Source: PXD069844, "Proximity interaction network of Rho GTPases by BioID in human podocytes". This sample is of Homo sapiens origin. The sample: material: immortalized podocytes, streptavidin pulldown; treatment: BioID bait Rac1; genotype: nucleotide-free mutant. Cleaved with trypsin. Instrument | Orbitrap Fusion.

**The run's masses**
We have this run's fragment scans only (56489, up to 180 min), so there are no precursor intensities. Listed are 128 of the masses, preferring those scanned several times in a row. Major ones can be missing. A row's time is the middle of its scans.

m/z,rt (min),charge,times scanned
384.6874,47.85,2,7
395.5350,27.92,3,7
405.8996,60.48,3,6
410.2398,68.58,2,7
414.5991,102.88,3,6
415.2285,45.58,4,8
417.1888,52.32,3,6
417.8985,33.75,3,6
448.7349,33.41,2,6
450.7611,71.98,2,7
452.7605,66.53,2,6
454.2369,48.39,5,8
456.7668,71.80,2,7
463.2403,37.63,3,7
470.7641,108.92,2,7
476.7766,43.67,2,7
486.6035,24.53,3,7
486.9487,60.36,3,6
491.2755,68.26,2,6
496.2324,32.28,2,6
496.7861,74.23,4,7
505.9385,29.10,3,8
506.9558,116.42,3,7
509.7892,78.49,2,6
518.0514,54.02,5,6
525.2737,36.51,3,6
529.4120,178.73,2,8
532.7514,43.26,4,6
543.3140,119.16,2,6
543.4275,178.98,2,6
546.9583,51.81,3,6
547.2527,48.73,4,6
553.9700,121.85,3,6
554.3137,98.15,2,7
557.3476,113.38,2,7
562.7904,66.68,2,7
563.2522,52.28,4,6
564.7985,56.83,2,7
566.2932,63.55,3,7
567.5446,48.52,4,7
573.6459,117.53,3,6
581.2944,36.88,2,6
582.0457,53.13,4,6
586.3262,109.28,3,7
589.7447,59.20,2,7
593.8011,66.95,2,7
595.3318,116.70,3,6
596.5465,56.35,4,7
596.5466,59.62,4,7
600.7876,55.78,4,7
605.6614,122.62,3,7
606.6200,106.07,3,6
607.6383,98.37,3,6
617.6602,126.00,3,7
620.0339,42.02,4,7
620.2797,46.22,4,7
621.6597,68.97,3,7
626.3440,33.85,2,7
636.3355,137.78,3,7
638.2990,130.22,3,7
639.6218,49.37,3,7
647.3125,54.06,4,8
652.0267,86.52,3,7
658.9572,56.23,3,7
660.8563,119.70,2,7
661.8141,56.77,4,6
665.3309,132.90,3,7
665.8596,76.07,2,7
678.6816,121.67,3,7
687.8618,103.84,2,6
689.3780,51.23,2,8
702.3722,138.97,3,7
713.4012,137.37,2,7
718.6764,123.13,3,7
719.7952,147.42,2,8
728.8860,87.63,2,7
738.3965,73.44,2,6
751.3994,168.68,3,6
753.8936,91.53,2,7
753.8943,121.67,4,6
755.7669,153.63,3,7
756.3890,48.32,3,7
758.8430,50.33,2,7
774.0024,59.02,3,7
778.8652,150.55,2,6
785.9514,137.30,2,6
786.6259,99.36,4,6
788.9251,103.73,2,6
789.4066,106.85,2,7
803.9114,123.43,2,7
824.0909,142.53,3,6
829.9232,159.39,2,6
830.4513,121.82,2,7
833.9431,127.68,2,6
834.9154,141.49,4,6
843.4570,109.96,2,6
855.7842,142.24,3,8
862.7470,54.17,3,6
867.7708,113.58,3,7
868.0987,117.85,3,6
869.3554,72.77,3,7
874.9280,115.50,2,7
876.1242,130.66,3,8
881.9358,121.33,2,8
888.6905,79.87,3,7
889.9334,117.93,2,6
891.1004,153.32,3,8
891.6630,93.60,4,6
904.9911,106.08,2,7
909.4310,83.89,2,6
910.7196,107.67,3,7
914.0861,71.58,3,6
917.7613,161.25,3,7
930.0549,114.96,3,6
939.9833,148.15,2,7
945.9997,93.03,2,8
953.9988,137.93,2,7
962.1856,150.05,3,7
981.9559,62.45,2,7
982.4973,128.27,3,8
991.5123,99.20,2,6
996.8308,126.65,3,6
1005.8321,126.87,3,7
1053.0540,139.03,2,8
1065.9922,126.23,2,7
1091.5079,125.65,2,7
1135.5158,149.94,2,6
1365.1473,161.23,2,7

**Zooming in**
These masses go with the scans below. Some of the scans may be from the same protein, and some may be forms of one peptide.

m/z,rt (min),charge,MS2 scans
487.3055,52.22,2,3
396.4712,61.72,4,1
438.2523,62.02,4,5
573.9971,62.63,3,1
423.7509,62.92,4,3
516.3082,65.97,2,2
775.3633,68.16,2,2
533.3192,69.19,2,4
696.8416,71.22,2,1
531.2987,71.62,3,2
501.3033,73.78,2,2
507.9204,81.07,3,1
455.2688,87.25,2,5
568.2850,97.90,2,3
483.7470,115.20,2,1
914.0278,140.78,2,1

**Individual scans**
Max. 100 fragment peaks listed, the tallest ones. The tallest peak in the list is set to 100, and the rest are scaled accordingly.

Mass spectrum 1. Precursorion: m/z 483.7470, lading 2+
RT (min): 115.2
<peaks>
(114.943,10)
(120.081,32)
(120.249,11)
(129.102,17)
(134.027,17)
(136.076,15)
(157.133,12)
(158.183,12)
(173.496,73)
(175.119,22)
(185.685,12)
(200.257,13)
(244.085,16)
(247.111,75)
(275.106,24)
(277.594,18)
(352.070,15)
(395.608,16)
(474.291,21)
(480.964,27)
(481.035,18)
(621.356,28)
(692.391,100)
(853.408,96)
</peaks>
Matches:
* IC(+58.01)AFLWR (confidence 99%)
Protein: Actin filament-associated protein 1-like 2 (AFAP1L2, Q8N4X5)
Ions assigned: 692.391 is y5+; 853.408 is y6+; 247.111 is a2+; 120.081 is F immonium; 621.356 is y4+; 275.106 is b2+; 175.119 is y1+; 474.291 is y3+

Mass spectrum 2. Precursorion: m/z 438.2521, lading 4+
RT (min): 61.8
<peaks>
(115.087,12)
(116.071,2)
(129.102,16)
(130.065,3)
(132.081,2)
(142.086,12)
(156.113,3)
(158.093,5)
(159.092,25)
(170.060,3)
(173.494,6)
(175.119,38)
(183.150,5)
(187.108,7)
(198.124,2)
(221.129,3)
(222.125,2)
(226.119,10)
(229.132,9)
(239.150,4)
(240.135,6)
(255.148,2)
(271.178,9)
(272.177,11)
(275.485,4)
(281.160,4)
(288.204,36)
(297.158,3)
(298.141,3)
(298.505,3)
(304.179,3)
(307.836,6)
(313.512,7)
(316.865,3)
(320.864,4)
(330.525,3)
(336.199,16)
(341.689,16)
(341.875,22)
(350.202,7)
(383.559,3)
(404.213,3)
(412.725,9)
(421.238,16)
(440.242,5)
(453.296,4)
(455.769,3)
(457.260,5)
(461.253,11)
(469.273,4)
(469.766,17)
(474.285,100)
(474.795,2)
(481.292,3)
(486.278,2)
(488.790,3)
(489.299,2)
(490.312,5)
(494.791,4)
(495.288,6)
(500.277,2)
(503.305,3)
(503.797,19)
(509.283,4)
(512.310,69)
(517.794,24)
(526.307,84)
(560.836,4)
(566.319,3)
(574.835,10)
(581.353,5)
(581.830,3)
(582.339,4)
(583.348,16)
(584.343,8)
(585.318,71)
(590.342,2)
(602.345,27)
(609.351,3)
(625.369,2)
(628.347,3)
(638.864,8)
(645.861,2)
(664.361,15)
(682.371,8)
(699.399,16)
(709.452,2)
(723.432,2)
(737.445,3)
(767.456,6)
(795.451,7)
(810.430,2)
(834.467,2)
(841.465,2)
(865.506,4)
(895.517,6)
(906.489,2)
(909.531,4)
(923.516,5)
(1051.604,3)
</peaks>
Matches:
* KQK(+58.01)QNRPIPQWIR (confidence 40%)
* K(+58.01)QKQNRPIPQWIR (confidence 30%)
These differ only in where the modification sits.
Protein: Putative ribosomal protein eL39-like 5 (RPL39P5, Q59GN2) (or a close relative), if the peptide is right
Ions assigned for the leading candidate: 474.285 is y3+; 526.307 is b8++; 585.318 is y4-NH3+; 175.119 is y1+; 288.204 is y2+; 602.345 is y4+; 159.092 is W immonium; 517.794 is b8-NH3++; 469.766 is b7++; 341.689 is y5-NH3++; 699.399 is y5+; 421.238 is b6++; 461.253 is b7-NH3++; 574.835 is b9++; 226.119 is int(PQ); 412.725 is b6-NH3++; 229.132 is y3-NH3++; 271.178 is y2-NH3+; 682.371 is y5-NH3+; 638.864 is b10++; 795.451 is y6-NH3+; 313.512 is b7+++; 350.202 is y5++; 240.135 is b2-NH3+; 457.260 is y3-NH3+; 158.093 is y1-NH3+; 281.160 is b6+++; 909.531 is y7+; 239.150 is b2-H2O+; 566.319 is b9-NH3++; 481.292 is int(NRPI); 383.559 is b9+++; 581.830 is y9-NH3++; 1051.604 is b8+; 590.342 is y9++; 645.861 is y10-NH3++; 198.124 is int(PQ-CO); 841.465 is b6+

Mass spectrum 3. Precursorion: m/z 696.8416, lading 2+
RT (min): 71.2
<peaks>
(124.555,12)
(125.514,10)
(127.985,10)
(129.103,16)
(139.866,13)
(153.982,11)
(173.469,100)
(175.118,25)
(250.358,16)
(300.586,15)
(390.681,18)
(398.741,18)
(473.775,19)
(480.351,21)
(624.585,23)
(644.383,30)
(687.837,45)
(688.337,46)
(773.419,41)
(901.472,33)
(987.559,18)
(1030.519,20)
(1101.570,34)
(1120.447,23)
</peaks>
Matches:
* QYAEQELEQVR (confidence 99%)
Protein: Stromal interaction molecule 2 (STIM2, Q9P246)
Ions assigned: 688.337 is prec-NH3++; 687.837 is prec-H2O++; 773.419 is y6+; 1101.570 is y9+; 901.472 is y7+; 644.383 is y5+; 175.118 is y1+; 1030.519 is y8+

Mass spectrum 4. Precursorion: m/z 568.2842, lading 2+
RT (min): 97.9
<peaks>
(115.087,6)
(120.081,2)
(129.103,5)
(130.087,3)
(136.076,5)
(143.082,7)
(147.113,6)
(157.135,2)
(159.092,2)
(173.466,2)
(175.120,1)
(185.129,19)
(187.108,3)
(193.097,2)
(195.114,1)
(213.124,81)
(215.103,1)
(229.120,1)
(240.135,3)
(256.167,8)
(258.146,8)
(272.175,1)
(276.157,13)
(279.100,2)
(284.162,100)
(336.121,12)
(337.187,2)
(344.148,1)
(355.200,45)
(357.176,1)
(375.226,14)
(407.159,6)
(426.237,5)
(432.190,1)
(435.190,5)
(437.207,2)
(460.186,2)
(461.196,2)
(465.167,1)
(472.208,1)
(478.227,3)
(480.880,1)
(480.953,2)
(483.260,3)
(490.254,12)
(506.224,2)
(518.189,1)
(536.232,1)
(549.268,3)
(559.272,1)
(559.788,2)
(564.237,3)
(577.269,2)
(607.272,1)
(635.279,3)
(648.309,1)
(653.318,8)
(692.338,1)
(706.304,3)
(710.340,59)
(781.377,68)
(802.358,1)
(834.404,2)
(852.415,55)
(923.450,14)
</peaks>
Matches:
* (+27.99)-ALAAAGYDVEK (confidence 90%)
Protein: Histone H1.4 (H1-4, P10412) (or a close relative)
Ions assigned: 284.162 is b3+; 213.124 is b2+; 781.377 is y7+; 710.340 is y6+; 852.415 is y8+; 355.200 is b4+; 185.129 is a2+; 375.226 is y3+; 923.450 is y9+; 276.157 is y2+; 490.254 is y4+; 336.121 is int(GYD); 653.318 is y5+; 256.167 is a3+; 258.146 is y2-H2O+; 143.082 is int(AA); 407.159 is int(AGYD); 147.113 is y1+; 115.087 is int(AA-CO); 129.103 is y1-H2O+; 426.237 is b5+; 136.076 is Y immonium; 435.190 is int(GYDV); 130.087 is y1-NH3+; 187.108 is int(DV-CO); 483.260 is b6+; 279.100 is int(YD); 834.404 is y8-H2O+; 337.187 is b4-H2O+; 229.120 is int(VE); 195.114 is b2-H2O+; 344.148 is int(DVE); 215.103 is int(DV)

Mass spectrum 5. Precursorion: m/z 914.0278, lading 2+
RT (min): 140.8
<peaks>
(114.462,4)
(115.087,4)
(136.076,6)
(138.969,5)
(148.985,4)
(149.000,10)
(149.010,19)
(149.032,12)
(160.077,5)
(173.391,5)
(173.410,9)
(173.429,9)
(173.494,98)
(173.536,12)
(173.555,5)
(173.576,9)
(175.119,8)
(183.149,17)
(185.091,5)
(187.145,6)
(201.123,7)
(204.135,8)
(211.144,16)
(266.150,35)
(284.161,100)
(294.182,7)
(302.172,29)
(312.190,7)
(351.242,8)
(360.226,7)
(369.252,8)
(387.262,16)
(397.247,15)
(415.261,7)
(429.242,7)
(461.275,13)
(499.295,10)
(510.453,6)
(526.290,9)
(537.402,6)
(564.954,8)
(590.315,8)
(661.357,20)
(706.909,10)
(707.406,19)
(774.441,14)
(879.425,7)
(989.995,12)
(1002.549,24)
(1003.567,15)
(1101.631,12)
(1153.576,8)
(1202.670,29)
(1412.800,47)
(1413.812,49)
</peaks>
Matches:
* LSTLPITVDILAETGVGK (confidence 99%)
Protein: Elongin-A (ELOA, Q14241)
Ions assigned: 284.161 is b3-H2O+; 1413.812 is y14+ iso1; 1412.800 is y14+; 302.172 is b3+; 1202.670 is y12+; 1002.549 is y10+; 661.357 is y7+; 183.149 is int(LP-CO); 211.144 is int(LP); 387.262 is a4+; 397.247 is b4-H2O+; 774.441 is y8+; 461.275 is y5+; 1101.631 is y11+; 706.909 is y14++; 526.290 is int(PITVD); 204.135 is y2+; 590.315 is y6+; 415.261 is b4+; 201.123 is b2+; 360.226 is y4+

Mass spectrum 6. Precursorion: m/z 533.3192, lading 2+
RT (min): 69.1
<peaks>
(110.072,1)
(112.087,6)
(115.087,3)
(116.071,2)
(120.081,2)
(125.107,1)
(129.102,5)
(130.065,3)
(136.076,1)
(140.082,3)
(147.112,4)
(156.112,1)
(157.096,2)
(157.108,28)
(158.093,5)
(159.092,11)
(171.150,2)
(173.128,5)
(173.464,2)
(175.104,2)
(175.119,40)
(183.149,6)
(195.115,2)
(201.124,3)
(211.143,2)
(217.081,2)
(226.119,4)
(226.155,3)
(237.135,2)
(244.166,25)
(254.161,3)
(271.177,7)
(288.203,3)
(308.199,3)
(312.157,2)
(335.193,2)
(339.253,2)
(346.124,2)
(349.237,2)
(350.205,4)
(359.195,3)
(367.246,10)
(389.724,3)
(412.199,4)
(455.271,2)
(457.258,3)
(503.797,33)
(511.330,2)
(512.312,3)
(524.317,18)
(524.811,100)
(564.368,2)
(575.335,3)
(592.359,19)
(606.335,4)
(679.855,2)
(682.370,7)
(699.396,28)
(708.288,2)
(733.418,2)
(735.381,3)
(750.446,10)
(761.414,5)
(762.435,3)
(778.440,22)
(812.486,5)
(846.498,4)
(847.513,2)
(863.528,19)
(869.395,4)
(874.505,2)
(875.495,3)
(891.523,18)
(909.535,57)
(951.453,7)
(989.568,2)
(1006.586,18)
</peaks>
Matches:
* RPIPQWIR (confidence 99%)
Protein: Putative ribosomal protein eL39-like 5 (RPL39P5, Q59GN2) (or a close relative)
Ions assigned: 524.811 is prec-NH3++; 909.535 is y7+; 175.119 is y1+; 157.108 is y1-H2O+; 699.396 is y5+; 778.440 is b6+; 592.359 is b5+; 863.528 is a7+; 524.317 is prec-H2O++; 891.523 is b7+; 159.092 is W immonium; 367.246 is b3+; 750.446 is a6+; 682.370 is y5-NH3+; 271.177 is y2-NH3+; 183.149 is int(PI-CO); 112.087 is R-NH3 immonium; 158.093 is y1-NH3+; 761.414 is b6-NH3+; 812.486 is y6+; 350.205 is y5++; 226.119 is int(PQ); 412.199 is int(PQW); 457.258 is y3-NH3+; 308.199 is int(PIP); 254.161 is b2+; 575.335 is b5-NH3+; 389.724 is b6++; 288.203 is y2+; 237.135 is b2-NH3+; 874.505 is b7-NH3+; 211.143 is int(PI); 339.253 is a3+; 564.368 is a5+; 349.237 is b3-H2O+; 455.271 is y7++

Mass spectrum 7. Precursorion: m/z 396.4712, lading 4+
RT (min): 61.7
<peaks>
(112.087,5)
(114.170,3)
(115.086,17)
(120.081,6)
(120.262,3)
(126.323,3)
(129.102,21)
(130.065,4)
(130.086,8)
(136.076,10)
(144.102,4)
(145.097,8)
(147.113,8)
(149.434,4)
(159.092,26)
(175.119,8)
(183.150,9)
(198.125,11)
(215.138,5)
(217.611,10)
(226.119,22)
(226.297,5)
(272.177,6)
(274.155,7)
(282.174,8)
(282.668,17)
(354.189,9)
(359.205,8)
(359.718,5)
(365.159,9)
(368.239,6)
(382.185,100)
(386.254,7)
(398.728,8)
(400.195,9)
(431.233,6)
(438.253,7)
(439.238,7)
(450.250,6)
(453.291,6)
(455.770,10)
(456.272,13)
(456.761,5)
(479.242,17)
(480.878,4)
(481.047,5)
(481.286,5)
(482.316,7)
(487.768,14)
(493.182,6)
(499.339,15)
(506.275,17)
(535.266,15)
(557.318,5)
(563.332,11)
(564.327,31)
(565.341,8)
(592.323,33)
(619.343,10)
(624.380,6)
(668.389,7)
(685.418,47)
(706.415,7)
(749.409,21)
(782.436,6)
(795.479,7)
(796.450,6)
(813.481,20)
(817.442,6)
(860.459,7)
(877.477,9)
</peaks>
Matches:
* QNRPIPQWIRM(+15.99)K (confidence 99%)
Protein: Putative ribosomal protein eL39-like 5 (RPL39P5, Q59GN2) (or a close relative)
Ions assigned: 382.185 is b3-NH3+; 685.418 is y5-CH4SO+; 592.323 is b5-NH3+; 159.092 is W immonium; 129.102 is y1-H2O+; 749.409 is y5+; 479.242 is b4-NH3+; 499.339 is y4-CH4SO+; 487.768 is y7++; 456.272 is int(WIR); 563.332 is y4+; 455.770 is y7-CH4SO++; 877.477 is y6+; 147.113 is y1+; 130.086 is y1-NH3+; 282.174 is y4++; 439.238 is y6++; 860.459 is y6-NH3+; 386.254 is y3-CH4SO+; 450.250 is y3+; 817.442 is b7-NH3+; 481.286 is int(NRPI); 112.087 is R-NH3 immonium

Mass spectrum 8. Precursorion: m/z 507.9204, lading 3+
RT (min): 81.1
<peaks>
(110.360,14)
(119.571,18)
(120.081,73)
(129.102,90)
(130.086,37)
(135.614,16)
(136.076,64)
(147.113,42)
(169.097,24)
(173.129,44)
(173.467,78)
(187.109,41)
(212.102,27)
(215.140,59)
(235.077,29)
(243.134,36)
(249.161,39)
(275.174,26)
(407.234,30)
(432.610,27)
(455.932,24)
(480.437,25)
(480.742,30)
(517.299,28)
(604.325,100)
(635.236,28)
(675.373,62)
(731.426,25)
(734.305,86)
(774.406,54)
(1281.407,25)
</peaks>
Matches:
* C(+58.01)TDKEVLASLEQK (confidence 99%)
Protein: Actin filament-associated protein 1-like 2 (AFAP1L2, Q8N4X5)
Ions assigned: 604.325 is y5+; 129.102 is y1-H2O+; 734.305 is b6+; 675.373 is y6+; 147.113 is y1+; 130.086 is y1-NH3+; 235.077 is a2+; 517.299 is y4+; 635.236 is b5+; 275.174 is y2+

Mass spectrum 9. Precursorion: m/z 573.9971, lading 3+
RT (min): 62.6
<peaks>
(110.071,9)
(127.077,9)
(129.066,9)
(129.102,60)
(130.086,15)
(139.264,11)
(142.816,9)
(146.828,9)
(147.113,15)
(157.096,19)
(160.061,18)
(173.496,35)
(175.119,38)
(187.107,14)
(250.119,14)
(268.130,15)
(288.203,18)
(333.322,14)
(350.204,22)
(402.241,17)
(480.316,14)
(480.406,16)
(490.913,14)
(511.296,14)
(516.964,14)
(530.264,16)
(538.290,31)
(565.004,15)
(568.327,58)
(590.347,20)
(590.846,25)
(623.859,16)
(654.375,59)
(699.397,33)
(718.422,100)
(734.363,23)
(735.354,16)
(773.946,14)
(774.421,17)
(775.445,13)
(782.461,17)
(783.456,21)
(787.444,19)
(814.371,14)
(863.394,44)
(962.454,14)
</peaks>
Relative to scan 6, this peptide measures about 654.35 Da heavier. Recurring here: scan 6's y1+, y2+, y5+ and y5++. Moved by the same mass, divided by the ion's charge: that scan's y7++ to 782.461 (y12++ here).
Matches:
* (+27.99)-KQKQNRPIPQWIR (confidence 65%)
* K(+27.99)QKQNRPIPQWIR (confidence 10%)
These differ only in where the modification sits.
Protein: Putative ribosomal protein eL39-like 5 (RPL39P5, Q59GN2) (or a close relative), if the peptide is right
Ions assigned for the leading candidate: 718.422 is y11++; 129.102 is a1+; 654.375 is y10++; 568.327 is prec-NH3+++; 175.119 is y1+; 699.397 is y5+; 590.846 is y9++ iso1; 350.204 is y5++; 590.347 is y9++; 157.096 is b1+; 288.203 is y2+; 782.461 is y12++; 623.859 is b10++; 268.130 is b2-NH3+; 773.946 is y12-NH3++; 511.296 is b8++

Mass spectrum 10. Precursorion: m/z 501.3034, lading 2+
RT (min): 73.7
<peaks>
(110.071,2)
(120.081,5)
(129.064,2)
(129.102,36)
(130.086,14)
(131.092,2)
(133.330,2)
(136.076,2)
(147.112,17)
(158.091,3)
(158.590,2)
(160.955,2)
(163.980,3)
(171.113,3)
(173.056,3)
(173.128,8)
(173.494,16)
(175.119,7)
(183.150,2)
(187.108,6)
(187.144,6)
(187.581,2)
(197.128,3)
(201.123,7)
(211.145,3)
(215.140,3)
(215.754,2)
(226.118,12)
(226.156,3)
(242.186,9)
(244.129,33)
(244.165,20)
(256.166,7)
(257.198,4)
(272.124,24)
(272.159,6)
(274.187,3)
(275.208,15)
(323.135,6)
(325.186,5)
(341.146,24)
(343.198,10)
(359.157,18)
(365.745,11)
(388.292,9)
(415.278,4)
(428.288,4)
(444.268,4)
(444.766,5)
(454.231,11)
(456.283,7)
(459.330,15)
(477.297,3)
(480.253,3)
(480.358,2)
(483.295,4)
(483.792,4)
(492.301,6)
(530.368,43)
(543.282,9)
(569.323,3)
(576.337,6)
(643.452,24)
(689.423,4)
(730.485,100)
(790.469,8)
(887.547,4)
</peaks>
Matches:
* (+27.99)-SGVSLAALKK (confidence 85%)
Protein: Histone H1.4 (H1-4, P10412) (or a close relative)
Ions assigned: 730.485 is y7+; 530.368 is y5+; 129.102 is y1-H2O+; 244.129 is a3+; 341.146 is b4-H2O+; 272.124 is b3+; 643.452 is y6+; 359.157 is b4+; 147.112 is y1+; 275.208 is y2+; 459.330 is y4+; 130.086 is y1-NH3+; 454.231 is b5-H2O+; 365.745 is y7++; 343.198 is int(SLAA); 543.282 is b6+; 388.292 is y3+; 242.186 is int(LK); 173.128 is int(SL-CO); 201.123 is int(SL); 256.166 is int(LAA); 187.108 is int(VS); 272.159 is int(SLA); 492.301 is prec-H2O++; 257.198 is y2-H2O+; 415.278 is y8++; 173.056 is b2+

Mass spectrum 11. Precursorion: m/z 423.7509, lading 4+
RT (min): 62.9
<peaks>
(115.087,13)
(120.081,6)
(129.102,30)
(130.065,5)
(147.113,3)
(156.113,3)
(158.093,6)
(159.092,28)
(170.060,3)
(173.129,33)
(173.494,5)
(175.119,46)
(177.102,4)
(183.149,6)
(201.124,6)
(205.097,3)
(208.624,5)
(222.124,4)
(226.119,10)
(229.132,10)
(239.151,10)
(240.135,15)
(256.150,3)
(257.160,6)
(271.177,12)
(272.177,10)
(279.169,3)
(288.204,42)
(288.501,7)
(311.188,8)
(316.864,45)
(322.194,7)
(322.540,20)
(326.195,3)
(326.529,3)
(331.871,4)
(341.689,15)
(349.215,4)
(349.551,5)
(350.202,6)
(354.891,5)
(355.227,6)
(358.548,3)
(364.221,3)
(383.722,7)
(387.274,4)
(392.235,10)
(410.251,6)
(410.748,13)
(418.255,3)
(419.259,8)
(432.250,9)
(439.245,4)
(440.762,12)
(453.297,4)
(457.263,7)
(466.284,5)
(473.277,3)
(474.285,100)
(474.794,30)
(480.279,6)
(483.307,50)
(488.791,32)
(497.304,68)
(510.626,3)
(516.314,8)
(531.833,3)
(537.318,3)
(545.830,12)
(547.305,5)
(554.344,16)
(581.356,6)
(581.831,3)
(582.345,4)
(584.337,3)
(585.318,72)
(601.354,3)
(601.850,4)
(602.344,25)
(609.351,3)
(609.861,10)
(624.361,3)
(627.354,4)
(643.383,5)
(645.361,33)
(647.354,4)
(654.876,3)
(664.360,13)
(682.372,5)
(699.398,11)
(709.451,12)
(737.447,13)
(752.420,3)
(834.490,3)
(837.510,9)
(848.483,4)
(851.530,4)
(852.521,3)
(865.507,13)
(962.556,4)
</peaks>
Compared with scan 6, this peptide measures about 626.35 Da heavier. The peaks in common include that scan's y1+, y2+, y5+ and y5++.
Matches:
* KQKQNRPIPQWIR (confidence 99%)
Protein: Putative ribosomal protein eL39-like 5 (RPL39P5, Q59GN2) (or a close relative)
Ions assigned: 474.285 is y3+; 585.318 is y4-NH3+; 497.304 is b8++; 175.119 is y1+; 288.204 is y2+; 488.791 is b8-NH3++; 159.092 is W immonium; 602.344 is y4+; 341.689 is y5-NH3++; 240.135 is b2-NH3+; 545.830 is b9++; 271.177 is y2-NH3+; 440.762 is b7++; 699.398 is y5+; 229.132 is y3-NH3++; 392.235 is b6++; 609.861 is b10++; 239.151 is b2-H2O+; 226.119 is int(PQ); 432.250 is b7-NH3++; 383.722 is b6-NH3++; 457.263 is y3-NH3+; 257.160 is b2+; 120.081 is b2-H2O++; 158.093 is y1-NH3+; 350.202 is y5++; 682.372 is y5-NH3+; 331.871 is b8+++; 581.831 is y9-NH3++; 537.318 is b9-NH3++; 364.221 is b9+++; 584.337 is y4-H2O+; 609.351 is b5-H2O+

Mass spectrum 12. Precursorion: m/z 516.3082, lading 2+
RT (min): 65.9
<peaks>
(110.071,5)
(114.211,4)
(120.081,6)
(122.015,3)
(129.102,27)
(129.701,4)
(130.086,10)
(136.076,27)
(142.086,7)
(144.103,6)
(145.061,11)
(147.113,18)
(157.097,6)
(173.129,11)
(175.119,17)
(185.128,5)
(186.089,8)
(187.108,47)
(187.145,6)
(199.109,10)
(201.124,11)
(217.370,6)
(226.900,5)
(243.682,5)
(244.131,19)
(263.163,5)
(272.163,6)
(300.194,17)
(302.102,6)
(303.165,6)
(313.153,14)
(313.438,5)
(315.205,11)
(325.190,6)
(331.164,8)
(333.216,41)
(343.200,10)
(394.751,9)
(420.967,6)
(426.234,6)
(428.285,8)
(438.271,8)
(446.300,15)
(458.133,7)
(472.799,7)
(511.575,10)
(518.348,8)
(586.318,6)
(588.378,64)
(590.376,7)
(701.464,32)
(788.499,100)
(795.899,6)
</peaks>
Matches:
* SGVSLAALK(+58.01)K (confidence 75%)
Protein: Histone H1.4 (H1-4, P10412) (or a close relative), if the peptide is right
Ions assigned: 788.499 is y7+; 588.378 is y5+; 187.108 is int(VS); 333.216 is y2+; 701.464 is y6+; 129.102 is y1-H2O+; 244.131 is b3+; 147.113 is y1+; 300.194 is int(LK(+58.01)); 446.300 is y3+; 313.153 is b4-H2O+; 173.129 is int(SL-CO); 201.124 is int(SL); 315.205 is y2-H2O+; 145.061 is b2+; 343.200 is int(SLAA); 130.086 is y1-NH3+; 394.751 is y7++; 331.164 is b4+; 472.799 is y9++; 272.163 is int(SLA); 426.234 is b5-H2O+; 157.097 is int(GV); 586.318 is b7+; 185.128 is int(LA)

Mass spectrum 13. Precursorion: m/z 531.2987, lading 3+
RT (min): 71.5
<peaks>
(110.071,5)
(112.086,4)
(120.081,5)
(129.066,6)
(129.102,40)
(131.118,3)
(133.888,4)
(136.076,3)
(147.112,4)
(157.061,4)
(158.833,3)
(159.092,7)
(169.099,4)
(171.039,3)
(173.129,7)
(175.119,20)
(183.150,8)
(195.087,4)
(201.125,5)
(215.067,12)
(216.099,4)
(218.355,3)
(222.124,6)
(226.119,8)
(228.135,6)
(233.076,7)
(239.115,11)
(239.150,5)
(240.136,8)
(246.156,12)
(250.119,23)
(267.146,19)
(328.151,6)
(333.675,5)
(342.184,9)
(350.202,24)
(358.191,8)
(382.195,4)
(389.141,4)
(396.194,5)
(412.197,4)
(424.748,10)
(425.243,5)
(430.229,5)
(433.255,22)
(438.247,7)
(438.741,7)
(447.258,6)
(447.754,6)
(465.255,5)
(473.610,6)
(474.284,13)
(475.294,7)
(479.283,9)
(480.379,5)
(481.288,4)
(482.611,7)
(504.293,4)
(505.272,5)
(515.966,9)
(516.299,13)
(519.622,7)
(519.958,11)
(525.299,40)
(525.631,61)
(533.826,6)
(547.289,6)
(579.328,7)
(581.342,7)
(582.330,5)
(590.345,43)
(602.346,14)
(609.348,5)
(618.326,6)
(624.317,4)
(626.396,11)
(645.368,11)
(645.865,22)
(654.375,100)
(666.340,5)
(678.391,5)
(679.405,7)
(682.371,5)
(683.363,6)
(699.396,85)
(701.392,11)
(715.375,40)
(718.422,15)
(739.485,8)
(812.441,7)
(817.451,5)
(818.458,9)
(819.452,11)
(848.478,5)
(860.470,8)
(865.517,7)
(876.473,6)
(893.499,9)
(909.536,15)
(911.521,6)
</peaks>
Relative to scan 11, this peptide measures about 100.10 Da lighter. Recurring here: scan 11's y1+, y3+, y4+, y5+ and y5++. Shifted by that mass, divided by the ion's charge: scan 11's b2+ to 157.061 (b1+ here), b6++ to 342.184 (b5++ here), b8++ to 447.258 (b7++ here).
Matches:
* (+27.99)-QKQNRPIPQWIR (confidence 85%)
Protein: Putative ribosomal protein eL39-like 5 (RPL39P5, Q59GN2) (or a close relative)
Ions assigned: 654.375 is y10++; 699.396 is y5+; 525.631 is prec-NH3+++; 590.345 is y9++; 525.299 is prec-H2O+++; 350.202 is y5++; 645.865 is y10-NH3++; 175.119 is y1+; 267.146 is b2-H2O+; 718.422 is y11++; 909.536 is y7+; 602.346 is y4+; 474.284 is y3+; 479.283 is y11+++; 893.499 is b7+; 342.184 is b5++; 226.119 is int(PQ); 159.092 is W immonium; 438.741 is b7-NH3++; 438.247 is b7-H2O++; 129.066 is a1+; 876.473 is b7-NH3+; 683.363 is b5+; 447.258 is b7++; 666.340 is b5-NH3+; 682.371 is y5-NH3+; 333.675 is b5-NH3++; 396.194 is b3-NH3+; 382.195 is b6-NH3++; 481.288 is int(NRPI); 412.197 is int(PQW); 157.061 is b1+

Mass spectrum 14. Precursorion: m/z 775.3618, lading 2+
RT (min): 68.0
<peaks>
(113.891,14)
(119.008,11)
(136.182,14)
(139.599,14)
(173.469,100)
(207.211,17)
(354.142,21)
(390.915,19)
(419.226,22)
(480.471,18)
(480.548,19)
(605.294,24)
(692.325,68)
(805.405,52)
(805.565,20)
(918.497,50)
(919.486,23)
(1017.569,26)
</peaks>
Matches:
* ENQC(+58.01)VIISGESGAGK (confidence 90%)
Protein: Unconventional myosin-Ie (MYO1E, Q12965) (or a close relative)
Ions assigned: 692.325 is y8+; 805.405 is y9+; 918.497 is y10+; 1017.569 is y11+; 605.294 is y7+; 419.226 is y5+; 354.142 is b3-H2O+

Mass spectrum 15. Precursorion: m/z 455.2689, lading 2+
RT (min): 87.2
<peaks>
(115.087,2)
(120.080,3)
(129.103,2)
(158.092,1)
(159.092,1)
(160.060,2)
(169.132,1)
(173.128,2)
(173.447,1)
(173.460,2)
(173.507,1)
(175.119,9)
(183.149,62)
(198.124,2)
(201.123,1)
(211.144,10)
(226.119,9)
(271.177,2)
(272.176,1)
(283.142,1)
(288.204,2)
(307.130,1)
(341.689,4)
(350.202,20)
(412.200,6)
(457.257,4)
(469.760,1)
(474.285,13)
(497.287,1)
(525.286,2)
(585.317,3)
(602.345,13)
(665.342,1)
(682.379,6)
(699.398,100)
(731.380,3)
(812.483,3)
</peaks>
Relative to scan 6, this peptide measures about 156.10 Da lighter. Shared peaks include that scan's y1+, y2+, y5+, y5++ and y6+. Moved by the same mass: scan 6's b3+ to 211.144 (b2+ here).
Matches:
* PIPQWIR (confidence 99%)
Protein: Putative ribosomal protein eL39-like 5 (RPL39P5, Q59GN2) (or a close relative)
Ions assigned: 699.398 is y5+; 183.149 is a2+; 350.202 is y5++; 602.345 is y4+; 474.285 is y3+; 211.144 is b2+; 175.119 is y1+; 226.119 is int(PQ); 412.200 is int(PQW); 682.379 is y5-NH3+; 341.689 is y5-NH3++; 457.257 is y3-NH3+; 585.317 is y4-NH3+; 812.483 is y6+; 288.204 is y2+; 198.124 is int(PQ-CO); 525.286 is int(IPQW); 271.177 is y2-NH3+; 158.092 is y1-NH3+; 159.092 is W immonium

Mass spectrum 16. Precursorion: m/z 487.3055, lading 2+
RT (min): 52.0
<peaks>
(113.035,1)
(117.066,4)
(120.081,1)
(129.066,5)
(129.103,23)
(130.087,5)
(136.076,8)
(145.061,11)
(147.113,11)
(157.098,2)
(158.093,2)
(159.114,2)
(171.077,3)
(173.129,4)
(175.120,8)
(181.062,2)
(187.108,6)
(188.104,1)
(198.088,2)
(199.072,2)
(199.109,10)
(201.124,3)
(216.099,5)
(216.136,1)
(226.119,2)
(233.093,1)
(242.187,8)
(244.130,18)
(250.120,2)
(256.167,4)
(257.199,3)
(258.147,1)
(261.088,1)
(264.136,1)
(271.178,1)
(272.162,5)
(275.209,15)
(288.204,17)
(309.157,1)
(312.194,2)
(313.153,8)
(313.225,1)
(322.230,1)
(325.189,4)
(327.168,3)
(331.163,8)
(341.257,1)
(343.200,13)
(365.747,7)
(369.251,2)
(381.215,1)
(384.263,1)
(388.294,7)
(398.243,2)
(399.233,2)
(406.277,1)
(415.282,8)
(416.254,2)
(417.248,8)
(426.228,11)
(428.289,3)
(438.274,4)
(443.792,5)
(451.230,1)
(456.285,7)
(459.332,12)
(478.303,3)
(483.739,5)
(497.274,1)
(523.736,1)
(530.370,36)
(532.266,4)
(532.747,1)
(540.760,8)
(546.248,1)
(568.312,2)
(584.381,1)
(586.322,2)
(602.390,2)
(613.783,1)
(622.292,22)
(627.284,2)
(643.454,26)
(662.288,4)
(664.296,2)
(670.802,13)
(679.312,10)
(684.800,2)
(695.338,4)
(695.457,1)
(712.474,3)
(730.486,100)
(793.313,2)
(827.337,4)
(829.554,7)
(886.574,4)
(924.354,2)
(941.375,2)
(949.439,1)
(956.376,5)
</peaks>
Relative to scan 10, the neutral mass is about 28.00 Da lighter. The peaks in common include scan 10's y2+, y3+, y4+, y5+, y6+, y7+, y7++ and y8++. Shifted by that mass: scan 10's b2+ to 145.061, b3+ to 244.130, b4+ to 331.163.
Matches:
* SGVSLAALKK (confidence 99%)
Protein: Histone H1.4 (H1-4, P10412) (or a close relative)
Ions assigned: 730.486 is y7+; 530.370 is y5+; 643.454 is y6+; 129.103 is y1-H2O+; 244.130 is b3+; 275.209 is y2+; 343.200 is int(SLAA); 459.332 is y4+; 145.061 is b2+; 147.113 is y1+; 313.153 is b4-H2O+; 415.282 is y8++; 331.163 is b4+; 242.187 is int(LK); 829.554 is y8+; 388.294 is y3+; 365.747 is y7++; 187.108 is int(VS); 130.087 is y1-NH3+; 443.792 is y9++; 272.162 is int(SLA); 173.129 is int(SL-CO); 256.167 is int(LAA); 117.066 is a2+; 886.574 is y9+; 201.124 is int(SL); 478.303 is prec-H2O++; 712.474 is y7-H2O+; 257.199 is y2-H2O+; 159.114 is int(VS-CO); 568.312 is b7-H2O+; 369.251 is int(LAAL); 586.322 is b7+; 226.119 is b3-H2O+; 157.098 is int(GV); 497.274 is b6-H2O+; 384.263 is int(AALK); 216.136 is a3+; 313.225 is int(ALK); 406.277 is y8-H2O++; 322.230 is y6++

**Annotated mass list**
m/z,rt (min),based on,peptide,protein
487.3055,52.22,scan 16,SGVSLAALKK,H1-4 (or a close relative)
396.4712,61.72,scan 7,QNRPIPQWIRM(+15.99)K,RPL39P5 (or a close relative)
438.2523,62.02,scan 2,KQK(+58.01)QNRPIPQWIR (only a guess),"RPL39P5 (or a close relative), if the peptide is right"
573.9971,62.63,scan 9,(+27.99)-KQKQNRPIPQWIR (uncertain),"RPL39P5 (or a close relative), if the peptide is right"
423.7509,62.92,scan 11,KQKQNRPIPQWIR,RPL39P5 (or a close relative)
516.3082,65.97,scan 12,SGVSLAALK(+58.01)K (uncertain),"H1-4 (or a close relative), if the peptide is right"
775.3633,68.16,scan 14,ENQC(+58.01)VIISGESGAGK,MYO1E (or a close relative)
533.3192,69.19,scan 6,RPIPQWIR,RPL39P5 (or a close relative)
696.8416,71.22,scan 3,QYAEQELEQVR,STIM2
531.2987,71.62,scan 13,(+27.99)-QKQNRPIPQWIR,RPL39P5 (or a close relative)
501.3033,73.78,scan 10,(+27.99)-SGVSLAALKK,H1-4 (or a close relative)
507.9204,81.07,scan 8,C(+58.01)TDKEVLASLEQK,AFAP1L2
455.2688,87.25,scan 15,PIPQWIR,RPL39P5 (or a close relative)
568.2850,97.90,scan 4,(+27.99)-ALAAAGYDVEK,H1-4 (or a close relative)
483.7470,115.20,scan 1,IC(+58.01)AFLWR,AFAP1L2
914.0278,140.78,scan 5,LSTLPITVDILAETGVGK,ELOA

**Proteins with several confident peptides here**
- Scans 1 and 8: 2 peptides of Actin filament-associated protein 1-like 2 (AFAP1L2, Q8N4X5). These scans cover residues 178-184 and 703-715 of its 818 residues.
- Scans 4, 10 and 16: 2 peptides of Histone H1.4 (H1-4, P10412). These scans cover residues 55-75 of its 219 residues. Each could also come from a close relative. Scan 12 may belong here too.
- Scans 6, 7, 11, 13 and 15: 5 peptides of Putative ribosomal protein eL39-like 5 (RPL39P5, Q59GN2). These scans cover residues 16-30 of its 51 residues. Each could also come from a close relative. Scans 2 and 9 may belong here too.